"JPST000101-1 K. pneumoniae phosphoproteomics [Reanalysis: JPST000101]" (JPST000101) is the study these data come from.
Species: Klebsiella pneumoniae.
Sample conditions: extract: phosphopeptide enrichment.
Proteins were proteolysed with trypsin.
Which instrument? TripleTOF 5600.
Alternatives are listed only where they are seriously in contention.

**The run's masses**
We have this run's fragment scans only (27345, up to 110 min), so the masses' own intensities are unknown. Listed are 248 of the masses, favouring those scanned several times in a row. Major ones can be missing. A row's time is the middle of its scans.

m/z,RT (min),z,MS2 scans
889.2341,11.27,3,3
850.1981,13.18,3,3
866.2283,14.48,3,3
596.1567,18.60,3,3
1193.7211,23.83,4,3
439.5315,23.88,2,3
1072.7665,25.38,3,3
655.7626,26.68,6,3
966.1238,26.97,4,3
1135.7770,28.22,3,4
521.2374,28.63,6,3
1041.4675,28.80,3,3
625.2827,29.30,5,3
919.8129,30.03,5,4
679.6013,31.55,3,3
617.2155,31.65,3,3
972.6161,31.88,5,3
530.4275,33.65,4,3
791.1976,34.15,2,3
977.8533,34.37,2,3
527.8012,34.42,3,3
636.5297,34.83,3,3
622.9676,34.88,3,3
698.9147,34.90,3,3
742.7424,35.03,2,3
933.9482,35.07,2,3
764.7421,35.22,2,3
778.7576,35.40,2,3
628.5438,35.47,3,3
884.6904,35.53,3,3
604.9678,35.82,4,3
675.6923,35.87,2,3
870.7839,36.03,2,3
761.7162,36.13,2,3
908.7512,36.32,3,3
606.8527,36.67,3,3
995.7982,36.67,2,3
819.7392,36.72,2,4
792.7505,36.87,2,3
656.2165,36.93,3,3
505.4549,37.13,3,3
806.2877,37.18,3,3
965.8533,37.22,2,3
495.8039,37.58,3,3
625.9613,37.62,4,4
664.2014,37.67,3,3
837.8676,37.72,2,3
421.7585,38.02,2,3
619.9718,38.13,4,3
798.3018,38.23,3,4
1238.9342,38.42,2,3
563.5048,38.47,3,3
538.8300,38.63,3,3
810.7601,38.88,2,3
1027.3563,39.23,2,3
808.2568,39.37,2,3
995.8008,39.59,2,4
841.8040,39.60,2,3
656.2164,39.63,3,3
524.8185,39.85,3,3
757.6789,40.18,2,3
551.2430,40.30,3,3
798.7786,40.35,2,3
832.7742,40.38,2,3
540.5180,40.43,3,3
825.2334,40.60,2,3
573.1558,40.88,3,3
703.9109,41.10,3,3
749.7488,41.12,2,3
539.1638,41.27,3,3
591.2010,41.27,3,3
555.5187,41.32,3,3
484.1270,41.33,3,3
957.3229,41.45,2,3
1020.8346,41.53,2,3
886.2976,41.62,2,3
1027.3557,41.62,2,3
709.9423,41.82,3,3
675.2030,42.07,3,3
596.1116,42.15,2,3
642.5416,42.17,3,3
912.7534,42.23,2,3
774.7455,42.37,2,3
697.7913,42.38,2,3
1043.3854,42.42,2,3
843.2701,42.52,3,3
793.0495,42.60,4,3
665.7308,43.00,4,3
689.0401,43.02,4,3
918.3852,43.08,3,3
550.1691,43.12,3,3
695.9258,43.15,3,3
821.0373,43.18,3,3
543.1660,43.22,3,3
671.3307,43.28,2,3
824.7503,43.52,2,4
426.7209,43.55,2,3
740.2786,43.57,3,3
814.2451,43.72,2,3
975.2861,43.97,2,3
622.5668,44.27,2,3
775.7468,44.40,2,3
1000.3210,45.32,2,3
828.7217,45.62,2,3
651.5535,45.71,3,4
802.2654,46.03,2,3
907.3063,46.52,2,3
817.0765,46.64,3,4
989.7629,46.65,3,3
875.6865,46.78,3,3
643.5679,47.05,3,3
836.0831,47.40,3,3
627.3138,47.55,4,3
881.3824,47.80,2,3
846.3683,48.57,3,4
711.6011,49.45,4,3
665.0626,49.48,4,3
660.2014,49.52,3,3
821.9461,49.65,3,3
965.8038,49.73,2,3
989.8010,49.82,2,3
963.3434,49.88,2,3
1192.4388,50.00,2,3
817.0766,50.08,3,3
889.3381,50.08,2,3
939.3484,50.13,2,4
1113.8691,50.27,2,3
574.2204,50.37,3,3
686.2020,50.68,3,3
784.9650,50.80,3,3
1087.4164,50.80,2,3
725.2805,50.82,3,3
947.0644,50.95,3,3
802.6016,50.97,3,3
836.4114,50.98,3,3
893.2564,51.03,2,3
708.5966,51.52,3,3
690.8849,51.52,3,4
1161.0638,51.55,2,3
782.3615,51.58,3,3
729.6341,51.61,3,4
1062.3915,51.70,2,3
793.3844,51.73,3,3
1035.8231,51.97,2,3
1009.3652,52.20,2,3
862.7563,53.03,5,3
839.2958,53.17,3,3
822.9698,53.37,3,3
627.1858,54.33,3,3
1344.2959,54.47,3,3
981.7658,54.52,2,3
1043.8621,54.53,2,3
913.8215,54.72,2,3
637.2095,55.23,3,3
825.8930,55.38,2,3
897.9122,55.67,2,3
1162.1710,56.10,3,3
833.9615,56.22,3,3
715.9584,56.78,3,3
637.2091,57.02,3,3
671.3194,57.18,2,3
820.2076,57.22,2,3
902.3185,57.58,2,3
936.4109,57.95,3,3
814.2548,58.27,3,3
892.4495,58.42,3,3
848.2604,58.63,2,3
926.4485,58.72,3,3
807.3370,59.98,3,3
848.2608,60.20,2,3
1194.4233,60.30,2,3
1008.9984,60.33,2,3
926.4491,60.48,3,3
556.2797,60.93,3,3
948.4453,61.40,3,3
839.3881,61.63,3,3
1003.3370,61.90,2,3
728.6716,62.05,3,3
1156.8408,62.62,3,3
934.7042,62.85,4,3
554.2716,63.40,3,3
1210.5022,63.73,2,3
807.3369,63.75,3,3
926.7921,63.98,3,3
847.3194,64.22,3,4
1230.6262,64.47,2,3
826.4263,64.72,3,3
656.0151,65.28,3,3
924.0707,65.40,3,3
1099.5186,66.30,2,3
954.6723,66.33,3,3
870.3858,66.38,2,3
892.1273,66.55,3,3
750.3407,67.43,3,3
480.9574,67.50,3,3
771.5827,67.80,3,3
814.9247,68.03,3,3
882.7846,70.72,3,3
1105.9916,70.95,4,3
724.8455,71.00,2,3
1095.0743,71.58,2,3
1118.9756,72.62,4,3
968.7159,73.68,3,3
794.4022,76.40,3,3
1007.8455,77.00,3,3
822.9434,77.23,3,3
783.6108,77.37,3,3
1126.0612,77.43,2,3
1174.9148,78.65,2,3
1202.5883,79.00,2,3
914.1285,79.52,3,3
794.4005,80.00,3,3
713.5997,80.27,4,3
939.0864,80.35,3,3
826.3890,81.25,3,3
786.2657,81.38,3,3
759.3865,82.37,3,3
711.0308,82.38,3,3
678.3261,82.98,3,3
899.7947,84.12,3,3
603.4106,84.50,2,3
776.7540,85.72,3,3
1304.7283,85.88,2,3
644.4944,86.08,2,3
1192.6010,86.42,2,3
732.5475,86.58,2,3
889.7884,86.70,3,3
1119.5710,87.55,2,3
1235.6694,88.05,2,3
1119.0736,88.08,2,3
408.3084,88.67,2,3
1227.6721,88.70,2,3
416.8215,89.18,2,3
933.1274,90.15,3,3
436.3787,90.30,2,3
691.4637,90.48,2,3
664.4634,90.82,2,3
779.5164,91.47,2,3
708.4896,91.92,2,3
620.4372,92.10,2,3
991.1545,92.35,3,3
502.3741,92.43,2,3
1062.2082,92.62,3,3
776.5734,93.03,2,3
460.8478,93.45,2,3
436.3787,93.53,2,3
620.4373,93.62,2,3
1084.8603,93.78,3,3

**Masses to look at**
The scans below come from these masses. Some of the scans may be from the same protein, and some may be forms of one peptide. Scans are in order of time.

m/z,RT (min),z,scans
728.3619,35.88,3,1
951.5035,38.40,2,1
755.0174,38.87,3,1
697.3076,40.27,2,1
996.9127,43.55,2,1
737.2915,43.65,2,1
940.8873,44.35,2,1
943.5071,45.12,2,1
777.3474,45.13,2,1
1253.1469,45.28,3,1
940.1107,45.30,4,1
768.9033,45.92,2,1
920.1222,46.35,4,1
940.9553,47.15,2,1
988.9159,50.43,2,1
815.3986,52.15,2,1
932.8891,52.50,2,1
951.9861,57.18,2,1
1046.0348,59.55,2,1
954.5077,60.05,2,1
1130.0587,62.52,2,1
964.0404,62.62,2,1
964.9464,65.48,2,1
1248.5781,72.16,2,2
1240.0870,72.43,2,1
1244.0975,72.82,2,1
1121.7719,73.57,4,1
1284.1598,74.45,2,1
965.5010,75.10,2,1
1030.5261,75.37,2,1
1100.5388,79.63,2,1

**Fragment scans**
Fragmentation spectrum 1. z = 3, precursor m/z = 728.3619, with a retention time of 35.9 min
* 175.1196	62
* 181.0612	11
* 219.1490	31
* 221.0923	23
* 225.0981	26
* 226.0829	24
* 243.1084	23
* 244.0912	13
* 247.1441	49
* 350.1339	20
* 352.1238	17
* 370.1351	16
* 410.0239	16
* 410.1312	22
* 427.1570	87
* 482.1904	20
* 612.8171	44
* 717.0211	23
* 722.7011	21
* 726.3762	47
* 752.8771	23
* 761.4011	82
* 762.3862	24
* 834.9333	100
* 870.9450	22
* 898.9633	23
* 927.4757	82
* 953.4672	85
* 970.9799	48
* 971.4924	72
Potential peptides:
- QNSGGAFANINRPVSGATHER (confidence 90%)
Protein: Glutathione-dependent disulfide-bond oxidoreductase (yghU, A0A332HI65)
Interpreted peaks:
y1+	175.12
b2-H2O+	225.10
b2-NH3+	226.08
b2+	243.11
b4-NH3+	370.14
b5-NH3+	427.16
y14-NH3++	752.88
y14++	761.40
y15++	834.93
y17++	898.96
y18++	927.48
y19++	970.98

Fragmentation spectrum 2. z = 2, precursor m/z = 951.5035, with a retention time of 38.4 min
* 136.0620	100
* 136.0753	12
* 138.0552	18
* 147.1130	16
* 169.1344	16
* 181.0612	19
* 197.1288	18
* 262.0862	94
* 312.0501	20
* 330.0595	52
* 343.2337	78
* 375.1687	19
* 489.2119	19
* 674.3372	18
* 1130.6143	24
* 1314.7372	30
Potential peptides:
- NM(+15.99)INVALNHGTLQHPVK (confidence 90%)
Protein: Small ribosomal subunit protein uS5 (rpsE, A6TEV5)
Interpreted peaks:
y1+	147.11
internal PV-CO	169.13
internal PV	197.13
b2+	262.09
y3+	343.23
b3+	375.17
b4+	489.21
y10+	1130.61
y12+	1314.74

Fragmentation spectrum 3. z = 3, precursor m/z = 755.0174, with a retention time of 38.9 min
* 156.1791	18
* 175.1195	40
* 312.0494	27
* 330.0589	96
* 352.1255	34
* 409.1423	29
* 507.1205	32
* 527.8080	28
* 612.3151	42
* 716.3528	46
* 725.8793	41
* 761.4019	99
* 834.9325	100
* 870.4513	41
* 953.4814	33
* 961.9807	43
Against scan 1, this peptide measures about 79.97 Da heavier. The peaks in common include scan 1's y1+, y14++ and y15++.
Potential peptides:
- QNS(+79.97)GGAFANINRPVSGATHER (confidence 90%)
Protein: Glutathione-dependent disulfide-bond oxidoreductase (yghU, A0A332HI65)
Interpreted peaks:
y1+	175.12
b5-NH3+	507.12
y11++	612.32
y13++	725.88
y14++	761.40
y15++	834.93
y16++	870.45
y9+	953.48
y19-H3PO4++	961.98

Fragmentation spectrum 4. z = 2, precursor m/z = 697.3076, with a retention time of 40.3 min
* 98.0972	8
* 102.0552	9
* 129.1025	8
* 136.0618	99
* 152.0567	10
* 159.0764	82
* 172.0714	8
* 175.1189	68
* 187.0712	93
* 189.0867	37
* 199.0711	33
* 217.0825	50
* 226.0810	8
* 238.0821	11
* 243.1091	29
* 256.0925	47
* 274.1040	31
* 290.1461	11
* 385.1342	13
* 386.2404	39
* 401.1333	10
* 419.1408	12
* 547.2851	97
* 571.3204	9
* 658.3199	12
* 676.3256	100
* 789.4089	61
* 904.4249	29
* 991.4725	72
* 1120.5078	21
Potential peptides:
- DASESDIEGSLDR (confidence 99%)
Protein: Succinate dehydrogenase flavoprotein subunit (sdhA, A0A377XNM9)
Interpreted peaks:
imm E	102.06
a2+	159.08
y1+	175.12
b2+	187.07
internal SE-CO	189.09
internal SE-H2O	199.07
internal SE	217.08
b3-H2O+	256.09
b3+	274.10
y2+	290.15
b4-H2O+	385.13
internal SESD	419.14
y5+	547.29
y6-H2O+	658.32
y6+	676.33
y7+	789.41
y8+	904.42
y9+	991.47
y10+	1120.51

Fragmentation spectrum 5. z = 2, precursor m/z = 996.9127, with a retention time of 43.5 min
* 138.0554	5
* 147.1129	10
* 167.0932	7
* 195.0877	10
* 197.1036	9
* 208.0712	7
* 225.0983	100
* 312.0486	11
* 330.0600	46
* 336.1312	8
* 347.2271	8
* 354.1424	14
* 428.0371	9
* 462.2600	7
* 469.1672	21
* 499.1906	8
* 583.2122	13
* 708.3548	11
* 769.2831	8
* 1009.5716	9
Potential peptides:
- SHEDNWEWHM(+15.99)YDTVK (confidence 98%)
Protein: Succinate dehydrogenase flavoprotein subunit (sdhA, A0A377XNM9)
Interpreted peaks:
y1+	147.11
a2+	197.10
b2+	225.10
b3-H2O+	336.13
y3+	347.23
b3+	354.14
y4+	462.26
b4+	469.17
b5+	583.21
y6-CH4SO+	708.35
b6+	769.28

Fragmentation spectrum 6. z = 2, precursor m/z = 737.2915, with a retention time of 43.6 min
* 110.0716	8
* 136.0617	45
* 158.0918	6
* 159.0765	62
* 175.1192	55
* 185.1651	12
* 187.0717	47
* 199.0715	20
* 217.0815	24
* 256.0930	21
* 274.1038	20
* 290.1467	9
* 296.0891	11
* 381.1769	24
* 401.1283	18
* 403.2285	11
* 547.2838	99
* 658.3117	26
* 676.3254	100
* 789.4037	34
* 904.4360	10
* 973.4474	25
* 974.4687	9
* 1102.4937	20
Against scan 4, this peptide measures about 79.97 Da heavier. The peaks in common include that scan's b2+, b3+, y1+, y2+, y5+, y6+, y7+ and y8+.
Potential peptides:
- DASES(+79.97)DIEGSLDR (confidence 99%)
Protein: Succinate dehydrogenase flavoprotein subunit (sdhA, A0A377XNM9)
Interpreted peaks:
y1-NH3+	158.09
a2+	159.08
y1+	175.12
b2+	187.07
internal SE-H2O	199.07
internal SE	217.08
b3-H2O+	256.09
b3+	274.10
y2+	290.15
y3+	403.23
y5+	547.28
y6-H2O+	658.31
y6+	676.33
y7+	789.40
y8+	904.44
y10-H3PO4+	1102.49

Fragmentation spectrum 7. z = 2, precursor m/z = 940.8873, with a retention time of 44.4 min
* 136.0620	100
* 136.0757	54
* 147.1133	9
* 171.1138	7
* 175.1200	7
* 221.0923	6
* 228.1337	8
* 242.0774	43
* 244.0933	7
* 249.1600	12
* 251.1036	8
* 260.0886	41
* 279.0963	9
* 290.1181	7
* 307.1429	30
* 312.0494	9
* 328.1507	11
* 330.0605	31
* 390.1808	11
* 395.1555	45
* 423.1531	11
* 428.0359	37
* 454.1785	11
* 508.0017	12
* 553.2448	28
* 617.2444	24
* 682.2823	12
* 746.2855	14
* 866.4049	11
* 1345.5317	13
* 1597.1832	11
Potential peptides:
- GSDYIGDQDAIEYM(+15.99)C(+57.02)K (confidence 99%)
Protein: Succinate dehydrogenase flavoprotein subunit (sdhA, A0A377XNM9)
Interpreted peaks:
imm Y	136.08
y1+	147.11
internal IG	171.11
b3-H2O+	242.08
internal DQ	244.09
internal DY-CO	251.10
b3+	260.09
internal DY	279.10
y2-NH3+	290.12
y2+	307.14
y3-CH4SO+	390.18
a4+	395.16
b4+	423.15
y3+	454.18
y4-CH4SO+	553.24
y4+	617.24
y5+	746.29
y7-CH4SO+	866.40
y11+	1345.53

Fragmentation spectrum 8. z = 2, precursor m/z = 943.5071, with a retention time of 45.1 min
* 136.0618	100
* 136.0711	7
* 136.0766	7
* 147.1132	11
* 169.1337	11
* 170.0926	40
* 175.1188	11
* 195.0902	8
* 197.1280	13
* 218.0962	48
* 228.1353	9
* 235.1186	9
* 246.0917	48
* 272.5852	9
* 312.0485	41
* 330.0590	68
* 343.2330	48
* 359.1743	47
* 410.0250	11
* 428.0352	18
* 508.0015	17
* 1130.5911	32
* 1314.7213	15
Against scan 2, the neutral mass is about 15.99 Da lighter. Recurring here: scan 2's y1+, y3+, y10+ and y12+. Moved by the same mass: scan 2's b2+ to 246.09, b3+ to 359.17.
Potential peptides:
- NMINVALNHGTLQHPVK (confidence 90%)
Protein: Small ribosomal subunit protein uS5 (rpsE, A6TEV5)
Interpreted peaks:
y1+	147.11
a2+	218.10
b2+	246.09
y3+	343.23
b3+	359.17
y10+	1130.59
y12+	1314.72

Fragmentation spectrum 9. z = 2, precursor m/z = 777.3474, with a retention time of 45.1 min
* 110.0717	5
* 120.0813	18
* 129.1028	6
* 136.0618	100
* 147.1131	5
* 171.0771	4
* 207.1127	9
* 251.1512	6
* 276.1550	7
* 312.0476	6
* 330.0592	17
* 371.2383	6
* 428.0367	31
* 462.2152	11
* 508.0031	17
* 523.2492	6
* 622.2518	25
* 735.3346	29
Potential peptides:
- GASFDNNIIC(+57.02)ADEK (confidence 90%)
Protein: Aldehyde dehydrogenase EutE (ETE75_05585, A0A483JEA9)
Interpreted peaks:
imm F	120.08
y1-H2O+	129.10
y1+	147.11
y2+	276.16
y4+	462.22
y5+	622.25
y6+	735.33

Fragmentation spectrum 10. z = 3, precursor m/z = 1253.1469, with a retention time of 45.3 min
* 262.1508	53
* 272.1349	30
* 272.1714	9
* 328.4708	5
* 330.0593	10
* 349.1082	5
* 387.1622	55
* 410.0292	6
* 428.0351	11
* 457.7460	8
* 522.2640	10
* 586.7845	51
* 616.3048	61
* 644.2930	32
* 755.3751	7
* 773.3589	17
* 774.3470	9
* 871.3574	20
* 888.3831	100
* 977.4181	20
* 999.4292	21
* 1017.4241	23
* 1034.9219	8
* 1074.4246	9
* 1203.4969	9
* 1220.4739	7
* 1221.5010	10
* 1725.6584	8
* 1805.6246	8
Potential peptides:
- RDDTWVDEGEY(+79.97)EDDEEEYDDEEAARPQESR (confidence 50%)
- RDDTWVDEGEYEDDEEEY(+79.97)DDEEAARPQESR (confidence 40%)
The doubt is over which residue is modified.
Protein: DNA translocase FtsK (ftsK, A0A8B4U472)
Interpreted peaks (top candidate):
y2+	262.15
b2+	272.13
b3+	387.16
y8++	457.75
y9++	522.26
y10++	586.78
y5+	616.30
y11++	644.29
y6-NH3+	755.38
b6+	773.36
y13-H2O++	774.35
b7-NH3+	871.36
b7+	888.38
b8-H2O+	999.43
b8+	1017.42
b10+	1203.50
precursor-H3PO4+++	1220.47
b14+	1805.62

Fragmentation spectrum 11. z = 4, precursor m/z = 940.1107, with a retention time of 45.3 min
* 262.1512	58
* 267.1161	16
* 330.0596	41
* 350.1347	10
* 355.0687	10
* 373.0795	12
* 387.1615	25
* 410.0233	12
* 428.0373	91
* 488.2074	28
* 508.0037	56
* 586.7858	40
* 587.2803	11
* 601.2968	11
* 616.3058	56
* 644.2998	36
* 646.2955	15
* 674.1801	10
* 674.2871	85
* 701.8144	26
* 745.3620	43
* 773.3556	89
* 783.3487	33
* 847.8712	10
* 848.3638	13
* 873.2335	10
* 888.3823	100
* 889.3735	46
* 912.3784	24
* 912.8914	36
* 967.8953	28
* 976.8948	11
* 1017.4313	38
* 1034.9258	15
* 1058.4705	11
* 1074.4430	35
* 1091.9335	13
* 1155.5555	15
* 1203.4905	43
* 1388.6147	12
Potential peptides:
- RDDTWVDEGEY(+79.97)EDDEEEYDDEEAARPQESR (confidence 99%)
Protein: DNA translocase FtsK (ftsK, A0A8B4U472)
Interpreted peaks:
y2+	262.15
internal EY(+79.97)-H2O	355.07
internal EY(+79.97)	373.08
b3+	387.16
b4+	488.21
y10++	586.79
y5+	616.31
y11++	644.30
a5+	646.30
b5+	674.29
y12++	701.81
a6+	745.36
b6+	773.36
y13++	783.35
y14++	847.87
b7+	888.38
y15++	912.38
y16-H2O++	967.90
y16++	976.89
b8+	1017.43
b9+	1074.44
y18++	1091.93
y10-NH3+	1155.56
b10+	1203.49

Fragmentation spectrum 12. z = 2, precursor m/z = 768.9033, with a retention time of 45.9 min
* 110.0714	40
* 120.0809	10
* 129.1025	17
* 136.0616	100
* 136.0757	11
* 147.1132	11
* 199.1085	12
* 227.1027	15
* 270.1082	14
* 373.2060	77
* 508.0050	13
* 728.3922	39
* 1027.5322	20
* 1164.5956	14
Potential peptides:
- RETLLDAVEHPEK (confidence 90%)
Protein: Autonomous glycyl radical cofactor (grcA, A6TCJ1)
Interpreted peaks:
imm H	110.07
y1-H2O+	129.10
y1+	147.11
internal PE-CO	199.11
internal PE	227.10
y3+	373.21
b6+	728.39
b9+	1027.53
b10+	1164.60

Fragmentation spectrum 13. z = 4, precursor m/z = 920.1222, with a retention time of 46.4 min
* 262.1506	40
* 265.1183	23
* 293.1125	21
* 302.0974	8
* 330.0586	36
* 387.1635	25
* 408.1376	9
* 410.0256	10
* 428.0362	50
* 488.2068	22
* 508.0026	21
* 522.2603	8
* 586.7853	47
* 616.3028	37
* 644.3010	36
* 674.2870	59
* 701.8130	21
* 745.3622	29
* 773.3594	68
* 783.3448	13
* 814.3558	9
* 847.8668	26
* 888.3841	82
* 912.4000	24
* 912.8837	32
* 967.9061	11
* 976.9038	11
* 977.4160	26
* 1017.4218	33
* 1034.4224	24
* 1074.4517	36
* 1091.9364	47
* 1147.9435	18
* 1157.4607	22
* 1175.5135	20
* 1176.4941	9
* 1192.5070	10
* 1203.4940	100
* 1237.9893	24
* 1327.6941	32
Compared with scan 11, this peptide measures about 79.95 Da lighter. The peaks in common include scan 11's y5+, y10++, y11++, y12++, y13++, y14++, y16++ and y18++.
Potential peptides:
- RDDTWVDEGEYEDDEEEYDDEEAARPQESR (confidence 99%)
Protein: DNA translocase FtsK (ftsK, A0A8B4U472)
Interpreted peaks:
y2+	262.15
internal EY-CO	265.12
internal EY	293.11
internal DEG	302.10
b3+	387.16
internal YED	408.14
b4+	488.21
y9++	522.26
y10++	586.79
y5+	616.30
y11++	644.30
b5+	674.29
y12++	701.81
a6+	745.36
b6+	773.36
y13++	783.34
y14++	847.87
b7+	888.38
y15++	912.40
y16-H2O++	967.91
y16++	976.90
b8+	1017.42
y17++	1034.42
b9+	1074.45
y18++	1091.94
y19-NH3++	1147.94
b10+	1203.49
y20++	1237.99

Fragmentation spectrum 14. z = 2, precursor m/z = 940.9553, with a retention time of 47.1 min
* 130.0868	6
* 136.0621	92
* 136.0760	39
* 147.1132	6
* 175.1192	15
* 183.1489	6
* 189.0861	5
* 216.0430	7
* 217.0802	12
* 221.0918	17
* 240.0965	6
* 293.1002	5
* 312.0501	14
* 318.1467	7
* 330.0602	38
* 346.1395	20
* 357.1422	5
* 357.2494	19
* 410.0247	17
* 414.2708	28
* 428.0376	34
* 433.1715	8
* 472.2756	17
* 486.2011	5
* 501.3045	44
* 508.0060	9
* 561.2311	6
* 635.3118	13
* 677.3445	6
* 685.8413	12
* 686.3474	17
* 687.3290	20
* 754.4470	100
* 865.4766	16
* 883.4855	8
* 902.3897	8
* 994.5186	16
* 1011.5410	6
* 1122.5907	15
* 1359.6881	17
Potential peptides:
- DTFSAGYQQEPGVSGPLK (confidence 99%)
Protein: Bifunctional glucose-1-phosphatase/inositol phosphatase (ETE62_09140, A0A483FSC8)
Interpreted peaks:
y1-NH3+	130.09
imm Y	136.08
y1+	147.11
a2+	189.09
b2+	217.08
internal GY	221.09
b3-H2O+	346.14
y3+	357.25
y4+	414.27
b4-H2O+	433.17
y5+	501.30
b6-H2O+	561.23
y8+	754.45
y9-H2O+	865.48
y9+	883.49
y10-NH3+	994.52
y10+	1011.54
y11-NH3+	1122.59
y13+	1359.69

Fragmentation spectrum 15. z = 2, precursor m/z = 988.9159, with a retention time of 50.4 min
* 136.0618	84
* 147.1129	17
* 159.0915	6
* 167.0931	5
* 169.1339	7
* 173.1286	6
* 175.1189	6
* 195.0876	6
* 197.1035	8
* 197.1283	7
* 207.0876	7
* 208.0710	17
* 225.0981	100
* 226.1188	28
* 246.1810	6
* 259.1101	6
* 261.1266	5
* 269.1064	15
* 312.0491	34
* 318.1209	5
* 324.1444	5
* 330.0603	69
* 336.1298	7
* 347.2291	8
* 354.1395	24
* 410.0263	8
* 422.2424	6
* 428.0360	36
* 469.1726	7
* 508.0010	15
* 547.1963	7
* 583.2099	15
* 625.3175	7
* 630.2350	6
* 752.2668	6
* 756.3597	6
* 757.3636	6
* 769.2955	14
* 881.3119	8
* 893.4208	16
Compared with scan 5, the neutral mass is about 15.99 Da lighter. The peaks in common include that scan's b2+, b3+, b4+, b5+, b6+, y1+ and y3+.
Potential peptides:
- SHEDNWEWHMYDTVK (confidence 99%)
Protein: Succinate dehydrogenase flavoprotein subunit (sdhA, A0A377XNM9)
Interpreted peaks:
y1+	147.11
imm W	159.09
a2+	197.10
b2-H2O+	207.09
b2+	225.10
y2+	246.18
b3-H2O+	336.13
y3+	347.23
b3+	354.14
b4+	469.17
internal HMYD	547.20
b5+	583.21
y5+	625.32
b6-NH3+	752.27
y6+	756.36
b6+	769.30
b7-NH3+	881.31
y7+	893.42

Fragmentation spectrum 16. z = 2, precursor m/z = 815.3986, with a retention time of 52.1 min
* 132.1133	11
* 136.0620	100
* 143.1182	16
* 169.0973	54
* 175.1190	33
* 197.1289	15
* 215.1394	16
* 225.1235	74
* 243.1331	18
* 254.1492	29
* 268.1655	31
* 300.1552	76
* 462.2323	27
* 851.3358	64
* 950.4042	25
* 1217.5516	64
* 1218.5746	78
Potential peptides:
- ELGIPAVVGC(+57.02)GDATDR (confidence 90%)
Protein: Phosphoenolpyruvate synthase (ppsA, A0A2X3FE63)
Interpreted peaks:
internal PA	169.10
y1+	175.12
a2+	215.14
b2-H2O+	225.12
b2+	243.13
internal GIP	268.17
b3+	300.16
y4+	462.23
y8+	851.34
y9+	950.40
y12+	1217.55

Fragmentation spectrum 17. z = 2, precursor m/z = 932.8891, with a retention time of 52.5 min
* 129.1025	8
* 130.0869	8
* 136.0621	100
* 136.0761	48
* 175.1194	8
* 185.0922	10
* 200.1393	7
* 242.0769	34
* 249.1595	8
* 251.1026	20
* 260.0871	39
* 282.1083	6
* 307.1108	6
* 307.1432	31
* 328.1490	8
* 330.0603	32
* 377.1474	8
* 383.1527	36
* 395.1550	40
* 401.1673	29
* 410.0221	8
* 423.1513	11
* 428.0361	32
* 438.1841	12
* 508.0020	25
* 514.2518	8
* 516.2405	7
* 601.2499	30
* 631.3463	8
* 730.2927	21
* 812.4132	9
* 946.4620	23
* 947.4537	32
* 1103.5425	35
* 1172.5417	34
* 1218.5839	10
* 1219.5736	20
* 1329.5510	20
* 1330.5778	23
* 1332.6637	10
Against scan 7, this peptide measures about 16.00 Da lighter. Recurring here: scan 7's b3+, b4+ and y2+. Shifted by that mass: scan 7's y3+ to 438.18, y4+ to 601.25, y5+ to 730.29, y11+ to 1329.55.
Potential peptides:
- GSDYIGDQDAIEYMC(+57.02)K (confidence 90%)
Protein: Succinate dehydrogenase flavoprotein subunit (sdhA, A0A377XNM9)
Interpreted peaks:
y1-H2O+	129.10
y1-NH3+	130.09
imm Y	136.08
b3-H2O+	242.08
b3+	260.09
y2+	307.14
a4+	395.16
b4+	423.15
y3+	438.18
y4+	601.25
y5+	730.29
y11+	1329.55

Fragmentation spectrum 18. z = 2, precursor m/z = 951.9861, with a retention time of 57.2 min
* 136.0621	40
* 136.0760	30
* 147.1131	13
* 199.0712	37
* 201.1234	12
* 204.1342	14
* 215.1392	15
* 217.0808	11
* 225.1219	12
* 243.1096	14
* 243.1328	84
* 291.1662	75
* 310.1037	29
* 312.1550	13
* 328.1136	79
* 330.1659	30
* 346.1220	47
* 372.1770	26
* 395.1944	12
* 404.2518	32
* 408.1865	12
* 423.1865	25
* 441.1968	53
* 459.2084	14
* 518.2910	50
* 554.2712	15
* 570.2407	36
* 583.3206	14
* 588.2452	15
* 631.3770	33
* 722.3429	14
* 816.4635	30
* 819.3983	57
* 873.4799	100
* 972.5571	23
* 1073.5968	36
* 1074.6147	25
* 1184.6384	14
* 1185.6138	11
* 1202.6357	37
Potential peptides:
- ESELEIETVGGQLNISGK (confidence 99%)
Protein: Hsp20 family protein (FME62_10195, A0A9Q7DCB0)
Interpreted peaks:
y1+	147.11
b2-H2O+	199.07
internal TV	201.12
y2+	204.13
internal EL-CO	215.14
b2+	217.08
internal EL-H2O	225.12
internal GGQ	243.11
internal EL	243.13
y3+	291.17
internal SEL-H2O	312.16
b3-H2O+	328.11
internal SEL	330.17
b3+	346.12
internal ELE	372.18
y4+	404.25
b4-H2O+	441.20
b4+	459.21
y5+	518.29
b5-H2O+	570.24
b5+	588.25
y6+	631.38
y8+	816.46
y9+	873.48
y10+	972.56
y11+	1073.60
y12-H2O+	1184.64
y12-NH3+	1185.61
y12+	1202.64

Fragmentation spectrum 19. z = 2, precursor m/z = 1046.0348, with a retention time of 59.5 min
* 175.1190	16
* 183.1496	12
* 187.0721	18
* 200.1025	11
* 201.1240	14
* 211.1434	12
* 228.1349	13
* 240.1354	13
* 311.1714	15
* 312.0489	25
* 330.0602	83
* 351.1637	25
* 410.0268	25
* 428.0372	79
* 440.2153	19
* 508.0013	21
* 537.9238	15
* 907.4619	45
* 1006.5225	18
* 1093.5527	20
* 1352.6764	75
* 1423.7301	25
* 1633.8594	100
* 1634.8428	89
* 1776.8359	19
Potential peptides:
- EGVTAPIASATSVAQVESFAR (confidence 90%)
Protein: Aldo/keto reductase (ETE71_01295, A0A483H5A3)
Interpreted peaks:
y1+	175.12
internal PI-CO	183.15
b2+	187.07
internal AQ	200.10
internal VT	201.12
internal PI	211.14
internal QV	228.13
b5-H2O+	440.22
y8+	907.46
y9+	1006.52
y10+	1093.55
y13+	1352.68
y14+	1423.73
y16+	1633.86

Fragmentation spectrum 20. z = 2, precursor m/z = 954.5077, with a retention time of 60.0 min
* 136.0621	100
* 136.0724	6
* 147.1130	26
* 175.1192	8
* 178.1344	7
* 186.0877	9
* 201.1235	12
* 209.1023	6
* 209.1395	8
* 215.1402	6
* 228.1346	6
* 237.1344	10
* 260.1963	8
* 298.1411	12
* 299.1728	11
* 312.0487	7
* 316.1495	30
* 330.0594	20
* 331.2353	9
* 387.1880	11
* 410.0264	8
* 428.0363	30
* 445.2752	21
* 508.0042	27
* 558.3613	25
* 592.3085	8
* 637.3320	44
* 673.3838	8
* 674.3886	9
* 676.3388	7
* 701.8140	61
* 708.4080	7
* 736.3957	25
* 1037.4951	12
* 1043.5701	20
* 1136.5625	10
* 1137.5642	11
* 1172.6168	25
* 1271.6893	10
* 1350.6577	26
Potential peptides:
- LSDLAHVEGDVVDLNALK (confidence 99%)
Protein: Large ribosomal subunit protein uL15 (rplO, A6TEV3)
Interpreted peaks:
y1+	147.11
internal NA	186.09
b2+	201.12
internal AH	209.10
internal HV-CO	209.14
internal LN	228.13
internal HV	237.13
y2+	260.20
b3-H2O+	298.14
internal LNA	299.17
b3+	316.15
y3+	331.24
internal SDLA	387.19
y4+	445.28
y5+	558.36
b6+	637.33
y6+	673.38
a7+	708.41
b7+	736.40
b10+	1037.50
y10+	1043.57
b11+	1136.56
b11+ M+1	1137.56
y11+	1172.62
y12+	1271.69
b13+	1350.66

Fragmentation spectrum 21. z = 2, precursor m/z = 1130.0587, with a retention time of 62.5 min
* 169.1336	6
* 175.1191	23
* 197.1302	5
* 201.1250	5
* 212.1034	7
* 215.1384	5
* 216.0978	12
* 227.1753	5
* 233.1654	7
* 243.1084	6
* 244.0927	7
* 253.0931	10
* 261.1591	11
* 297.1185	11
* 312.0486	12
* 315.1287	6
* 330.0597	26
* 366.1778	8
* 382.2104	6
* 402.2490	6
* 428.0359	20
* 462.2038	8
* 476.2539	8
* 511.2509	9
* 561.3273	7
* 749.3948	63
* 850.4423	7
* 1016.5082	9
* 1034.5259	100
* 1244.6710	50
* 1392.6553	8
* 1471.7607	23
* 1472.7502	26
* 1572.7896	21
Potential peptides:
- LFSQLTGST(+79.97)PLPSTPSYNIR (confidence 65%)
- LFSQLTGS(+79.97)TPLPSTPSYNIR (confidence 30%)
The doubt is over which residue is modified.
Protein: Hsp20 family protein (FME62_10195, A0A9Q7DCB0)
Interpreted peaks (top candidate):
y1+	175.12
internal LT-H2O	197.13
internal LT	215.14
internal SQ	216.10
a2+	233.17
b2+	261.16
y3+	402.25
b4+	476.25
y6+	749.39
y7+	850.44
y9-H2O+	1016.51
y9+	1034.53
y11+	1244.67
b13-NH3+	1392.66
y14-H3PO4+	1471.76
y15-H3PO4+	1572.79

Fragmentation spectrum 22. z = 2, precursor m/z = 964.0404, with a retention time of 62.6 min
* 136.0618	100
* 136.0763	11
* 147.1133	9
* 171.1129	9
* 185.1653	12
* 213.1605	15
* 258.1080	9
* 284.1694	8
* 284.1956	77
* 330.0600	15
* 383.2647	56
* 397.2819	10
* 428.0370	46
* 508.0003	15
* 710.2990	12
Potential peptides:
- (+57.02)-LLVNPAMSPVYKPAIEK (confidence 40%)
- LVAVGNTFVYPIAGYSKK (confidence 15%)
More than one sequence is compatible with the scan.
Protein: Periplasmic oligopeptide-binding protein OppA (oppA, A0A081LW21), if the peptide is right
Interpreted peaks (top candidate):
imm Y	136.08
y1+	147.11
b1+	171.11
internal LV-CO	185.17
internal LV	213.16
b2+	284.20
b3+	383.26

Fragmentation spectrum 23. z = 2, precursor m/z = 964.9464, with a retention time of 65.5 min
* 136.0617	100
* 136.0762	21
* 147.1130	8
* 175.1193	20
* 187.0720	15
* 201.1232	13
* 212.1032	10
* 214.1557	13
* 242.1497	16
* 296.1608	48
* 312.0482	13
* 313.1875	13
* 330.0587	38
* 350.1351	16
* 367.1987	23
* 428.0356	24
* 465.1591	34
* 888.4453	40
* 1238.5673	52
Potential peptides:
- DAYDLLSADDAEASFAVR (confidence 90%)
Protein: Phosphoenolpyruvate synthase (ppsA, A0A2X3FE63)
Interpreted peaks:
imm Y	136.08
y1+	175.12
b2+	187.07
b3+	350.14
b4+	465.16
y12+	1238.57

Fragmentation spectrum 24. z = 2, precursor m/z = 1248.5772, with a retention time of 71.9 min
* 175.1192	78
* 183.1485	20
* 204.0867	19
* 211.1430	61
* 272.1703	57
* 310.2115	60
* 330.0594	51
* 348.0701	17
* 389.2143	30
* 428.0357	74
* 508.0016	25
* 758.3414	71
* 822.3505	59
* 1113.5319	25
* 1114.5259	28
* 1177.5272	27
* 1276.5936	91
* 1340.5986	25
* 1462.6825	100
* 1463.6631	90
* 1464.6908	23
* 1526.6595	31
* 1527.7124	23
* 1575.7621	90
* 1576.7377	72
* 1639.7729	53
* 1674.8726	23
Potential peptides:
- SNN(+0.98)GSSPLVLWYNQLGM(+15.99)NDVDR (confidence 70%)
- SN(+0.98)NGSSPLVLWYNQLGM(+15.99)NDVDR (confidence 20%)
Protein: Phosphoenolpyruvate synthase (ppsA, A0A2X3FE63)
Interpreted peaks (top candidate):
y1+	175.12
internal PLV	310.21
y3+	389.21
b8+	758.34
y7+	822.35
y10-CH4SO+	1113.53
y10-CH4SO+ M+1	1114.53
y10+	1177.53
y11-CH4SO+	1276.59
y11+	1340.60
y12-CH4SO+	1462.68
y12+	1526.66
y13-CH4SO+	1575.76
y13+	1639.77

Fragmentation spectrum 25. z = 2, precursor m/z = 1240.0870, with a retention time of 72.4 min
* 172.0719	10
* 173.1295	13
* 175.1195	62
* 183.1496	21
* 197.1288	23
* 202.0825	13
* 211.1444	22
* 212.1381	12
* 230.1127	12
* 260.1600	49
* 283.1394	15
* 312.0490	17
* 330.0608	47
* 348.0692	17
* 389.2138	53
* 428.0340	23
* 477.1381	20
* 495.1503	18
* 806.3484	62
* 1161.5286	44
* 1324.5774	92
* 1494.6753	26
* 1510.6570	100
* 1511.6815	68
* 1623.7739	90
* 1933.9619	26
Potential peptides:
- SNNGSSPLVLWYNQLGMNDVDR (confidence 90%)
Protein: Phosphoenolpyruvate synthase (ppsA, A0A2X3FE63)
Interpreted peaks:
internal NG	172.07
y1+	175.12
internal PL-CO	183.15
b2+	202.08
internal PL	211.14
y3+	389.21
y7+	806.35
y10+	1161.53
y11+	1324.58
y12+	1510.66
y13+	1623.77

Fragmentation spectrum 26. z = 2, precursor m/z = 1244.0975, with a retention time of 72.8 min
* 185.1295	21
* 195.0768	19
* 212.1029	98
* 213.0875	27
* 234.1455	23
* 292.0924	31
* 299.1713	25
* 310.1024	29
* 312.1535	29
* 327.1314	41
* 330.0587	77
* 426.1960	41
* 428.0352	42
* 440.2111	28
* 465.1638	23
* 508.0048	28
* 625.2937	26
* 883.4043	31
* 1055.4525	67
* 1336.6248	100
Potential peptides:
- NPDVQALLNDAPALGDYLDEESK (confidence 90%)
Protein: Histidine--tRNA ligase (hisS, A0A060VJ38)
Interpreted peaks:
internal AL	185.13
b2-NH3+	195.08
b2+	212.10
internal PD	213.09
y2+	234.15
internal VQA	299.17
b3-NH3+	310.10
internal PDV	312.15
b3+	327.13
b4+	426.20
internal PDVQ	440.21
b6+	625.29
y7+	883.40
y9+	1055.45
y12+	1336.62

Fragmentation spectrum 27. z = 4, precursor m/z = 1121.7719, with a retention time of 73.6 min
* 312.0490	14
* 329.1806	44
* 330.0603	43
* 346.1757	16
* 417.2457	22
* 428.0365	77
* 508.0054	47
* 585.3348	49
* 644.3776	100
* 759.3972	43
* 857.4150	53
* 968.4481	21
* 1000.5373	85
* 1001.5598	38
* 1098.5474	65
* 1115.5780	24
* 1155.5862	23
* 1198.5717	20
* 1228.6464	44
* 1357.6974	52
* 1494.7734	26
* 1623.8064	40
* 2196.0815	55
Potential peptides:
- IQSGGC(+57.02)AIHC(+57.02)QDC(+57.02)SISQLC(+57.02)IPFTLNEHELDQLDNIIER (confidence 90%)
Protein: Fumarate and nitrate reduction regulatory protein (fnr, A0A377YG18)
Interpreted peaks:
b3+	329.18
internal PFT	346.18
y3+	417.25
y5+	644.38
y6+	759.40
y8+	1000.54
y18++	1098.55
y9+	1115.58
y10+	1228.65
y11+	1357.70
y12+	1494.77
y13+	1623.81
y18+	2196.08

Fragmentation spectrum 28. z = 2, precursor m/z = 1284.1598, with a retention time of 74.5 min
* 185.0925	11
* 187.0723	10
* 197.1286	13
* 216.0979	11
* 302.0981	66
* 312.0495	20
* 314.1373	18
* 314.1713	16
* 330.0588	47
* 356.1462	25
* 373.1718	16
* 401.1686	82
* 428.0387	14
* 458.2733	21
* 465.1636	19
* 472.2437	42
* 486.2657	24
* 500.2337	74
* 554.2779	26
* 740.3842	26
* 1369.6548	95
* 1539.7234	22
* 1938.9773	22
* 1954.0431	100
Potential peptides:
- GEDVVIPGLFAVGEIAC(+57.02)VSVHGANR isolated at M+1 (confidence 90%)
Protein: Succinate dehydrogenase flavoprotein subunit (sdhA, A0A377XNM9)
Interpreted peaks:
b2+	187.07
b3+	302.10
internal DVV	314.17
a4+	373.17
b4+	401.17
a5+	472.24
b5+	500.23
y5+	554.28
y7+	740.38
y13+	1369.65

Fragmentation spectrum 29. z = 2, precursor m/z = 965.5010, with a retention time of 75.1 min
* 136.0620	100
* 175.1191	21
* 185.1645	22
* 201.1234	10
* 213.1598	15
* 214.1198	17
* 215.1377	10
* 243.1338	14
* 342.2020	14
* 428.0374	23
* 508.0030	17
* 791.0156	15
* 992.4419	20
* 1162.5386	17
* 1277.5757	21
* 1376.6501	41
Potential peptides:
- LVLEVVDAVSQEWSAER (confidence 90%)
Protein: N-ethylmaleimide reductase (nemA, A0A377W082)
Interpreted peaks:
y1+	175.12
a2+	185.16
b2+	213.16
internal LE-CO	215.14
internal LE	243.13
internal VLE	342.20
y8+	992.44
y10+	1162.54
y11+	1277.58
y12+	1376.65

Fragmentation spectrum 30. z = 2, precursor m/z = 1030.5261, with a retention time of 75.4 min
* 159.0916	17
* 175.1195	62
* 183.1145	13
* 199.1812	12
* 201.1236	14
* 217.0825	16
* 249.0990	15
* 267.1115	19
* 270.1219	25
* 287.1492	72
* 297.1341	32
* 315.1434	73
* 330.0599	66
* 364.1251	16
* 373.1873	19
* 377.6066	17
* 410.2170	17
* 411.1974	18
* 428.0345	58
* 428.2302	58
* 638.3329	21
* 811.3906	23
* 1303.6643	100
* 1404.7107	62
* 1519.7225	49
Potential peptides:
- QWIIDTPFQSELENAIR (confidence 90%)
Protein: Phosphoenolpyruvate synthase (ppsA, A0A2X3FE63)
Interpreted peaks:
imm W	159.09
y1+	175.12
internal DT	217.08
a2+	287.15
b2-H2O+	297.13
b2+	315.14
internal PFQ	373.19
b3-H2O+	410.22
b3-NH3+	411.20
b3+	428.23
b5-H2O+	638.33
y11+	1303.66
y12+	1404.71
y13+	1519.72

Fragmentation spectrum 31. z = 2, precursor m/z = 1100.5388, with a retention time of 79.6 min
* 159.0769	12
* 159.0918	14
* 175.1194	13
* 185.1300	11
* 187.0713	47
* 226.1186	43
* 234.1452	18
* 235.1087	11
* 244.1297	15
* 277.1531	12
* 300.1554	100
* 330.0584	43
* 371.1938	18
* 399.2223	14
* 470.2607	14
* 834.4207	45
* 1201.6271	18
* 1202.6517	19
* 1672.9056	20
Potential peptides:
- DALVAYLEQFTDKLDEDSK (confidence 90%)
Protein: Histidine--tRNA ligase (hisS, A0A060VJ38)
Interpreted peaks:
a2+	159.08
internal AL	185.13
b2+	187.07
y2+	234.15
internal AY	235.11
internal DK	244.13
internal YL	277.15
b3+	300.16
internal LEQ	371.19
b4+	399.22
b5+	470.26
y7+	834.42

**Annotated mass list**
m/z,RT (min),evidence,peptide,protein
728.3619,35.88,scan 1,QNSGGAFANINRPVSGATHER,yghU
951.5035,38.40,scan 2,NM(+15.99)INVALNHGTLQHPVK,rpsE
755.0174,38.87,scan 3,QNS(+79.97)GGAFANINRPVSGATHER,yghU
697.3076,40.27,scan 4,DASESDIEGSLDR,sdhA
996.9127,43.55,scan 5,SHEDNWEWHM(+15.99)YDTVK,sdhA
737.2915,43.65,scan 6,DASES(+79.97)DIEGSLDR,sdhA
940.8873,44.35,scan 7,GSDYIGDQDAIEYM(+15.99)C(+57.02)K,sdhA
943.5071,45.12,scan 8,NMINVALNHGTLQHPVK,rpsE
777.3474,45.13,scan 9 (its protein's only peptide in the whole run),GASFDNNIIC(+57.02)ADEK,Aldehyde dehydrogenase EutE (A0A483JEA9) (rests on one peptide)
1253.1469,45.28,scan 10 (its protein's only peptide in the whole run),RDDTWVDEGEY(+79.97)EDDEEEYDDEEAARPQESR (site uncertain),ftsK (rests on one peptide)
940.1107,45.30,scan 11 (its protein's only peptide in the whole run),RDDTWVDEGEY(+79.97)EDDEEEYDDEEAARPQESR,ftsK (rests on one peptide)
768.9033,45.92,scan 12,RETLLDAVEHPEK,grcA
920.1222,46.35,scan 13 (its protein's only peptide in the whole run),RDDTWVDEGEYEDDEEEYDDEEAARPQESR,ftsK (rests on one peptide)
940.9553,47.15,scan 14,DTFSAGYQQEPGVSGPLK,Bifunctional glucose-1-phosphatase/inositol phosphatase (A0A483FSC8)
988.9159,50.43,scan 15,SHEDNWEWHMYDTVK,sdhA
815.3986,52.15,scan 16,ELGIPAVVGC(+57.02)GDATDR,ppsA
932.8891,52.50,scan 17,GSDYIGDQDAIEYMC(+57.02)K,sdhA
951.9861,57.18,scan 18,ESELEIETVGGQLNISGK,Hsp20 family protein (A0A9Q7DCB0)
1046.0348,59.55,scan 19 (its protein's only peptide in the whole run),EGVTAPIASATSVAQVESFAR,Aldo/keto reductase (A0A483H5A3) (rests on one peptide)
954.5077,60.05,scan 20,LSDLAHVEGDVVDLNALK,rplO
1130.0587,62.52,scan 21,LFSQLTGST(+79.97)PLPSTPSYNIR (site uncertain),Hsp20 family protein (A0A9Q7DCB0)
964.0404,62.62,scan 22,(+57.02)-LLVNPAMSPVYKPAIEK (only a guess),"oppA, if the peptide is right"
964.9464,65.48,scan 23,DAYDLLSADDAEASFAVR,ppsA
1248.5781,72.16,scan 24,SNN(+0.98)GSSPLVLWYNQLGM(+15.99)NDVDR (uncertain),ppsA
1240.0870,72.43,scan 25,SNNGSSPLVLWYNQLGMNDVDR,ppsA
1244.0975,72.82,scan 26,NPDVQALLNDAPALGDYLDEESK,hisS
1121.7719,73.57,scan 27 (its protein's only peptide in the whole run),IQSGGC(+57.02)AIHC(+57.02)QDC(+57.02)SISQLC(+57.02)IPFTLNEHELDQLDNIIER,fnr (rests on one peptide)
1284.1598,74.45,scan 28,GEDVVIPGLFAVGEIAC(+57.02)VSVHGANR isolated at M+1,sdhA
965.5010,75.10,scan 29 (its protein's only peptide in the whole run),LVLEVVDAVSQEWSAER,nemA (rests on one peptide)
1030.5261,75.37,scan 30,QWIIDTPFQSELENAIR,ppsA
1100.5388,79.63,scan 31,DALVAYLEQFTDKLDEDSK,hisS

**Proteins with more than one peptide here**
- Scans 4, 5, 6, 7, 15, 17 and 28: 4 peptides of Succinate dehydrogenase flavoprotein subunit (sdhA, A0A377XNM9). These scans cover residues 60-90, 375-399 and 431-443 of its 588 residues.
- Scans 16, 23, 24, 25 and 30: 4 peptides of Phosphoenolpyruvate synthase (ppsA, A0A2X3FE63). These scans cover residues 2-23, 93-127 and 428-443 of its 792 residues.
- Scans 18 and 21: 2 peptides of Hsp20 family protein (FME62_10195, A0A9Q7DCB0). These scans cover residues 28-47 and 65-82 of its 156 residues.
- Scans 26 and 31: 2 peptides of Histidine--tRNA ligase (hisS, A0A060VJ38). These scans cover residues 179-197 and 212-234 of its 424 residues.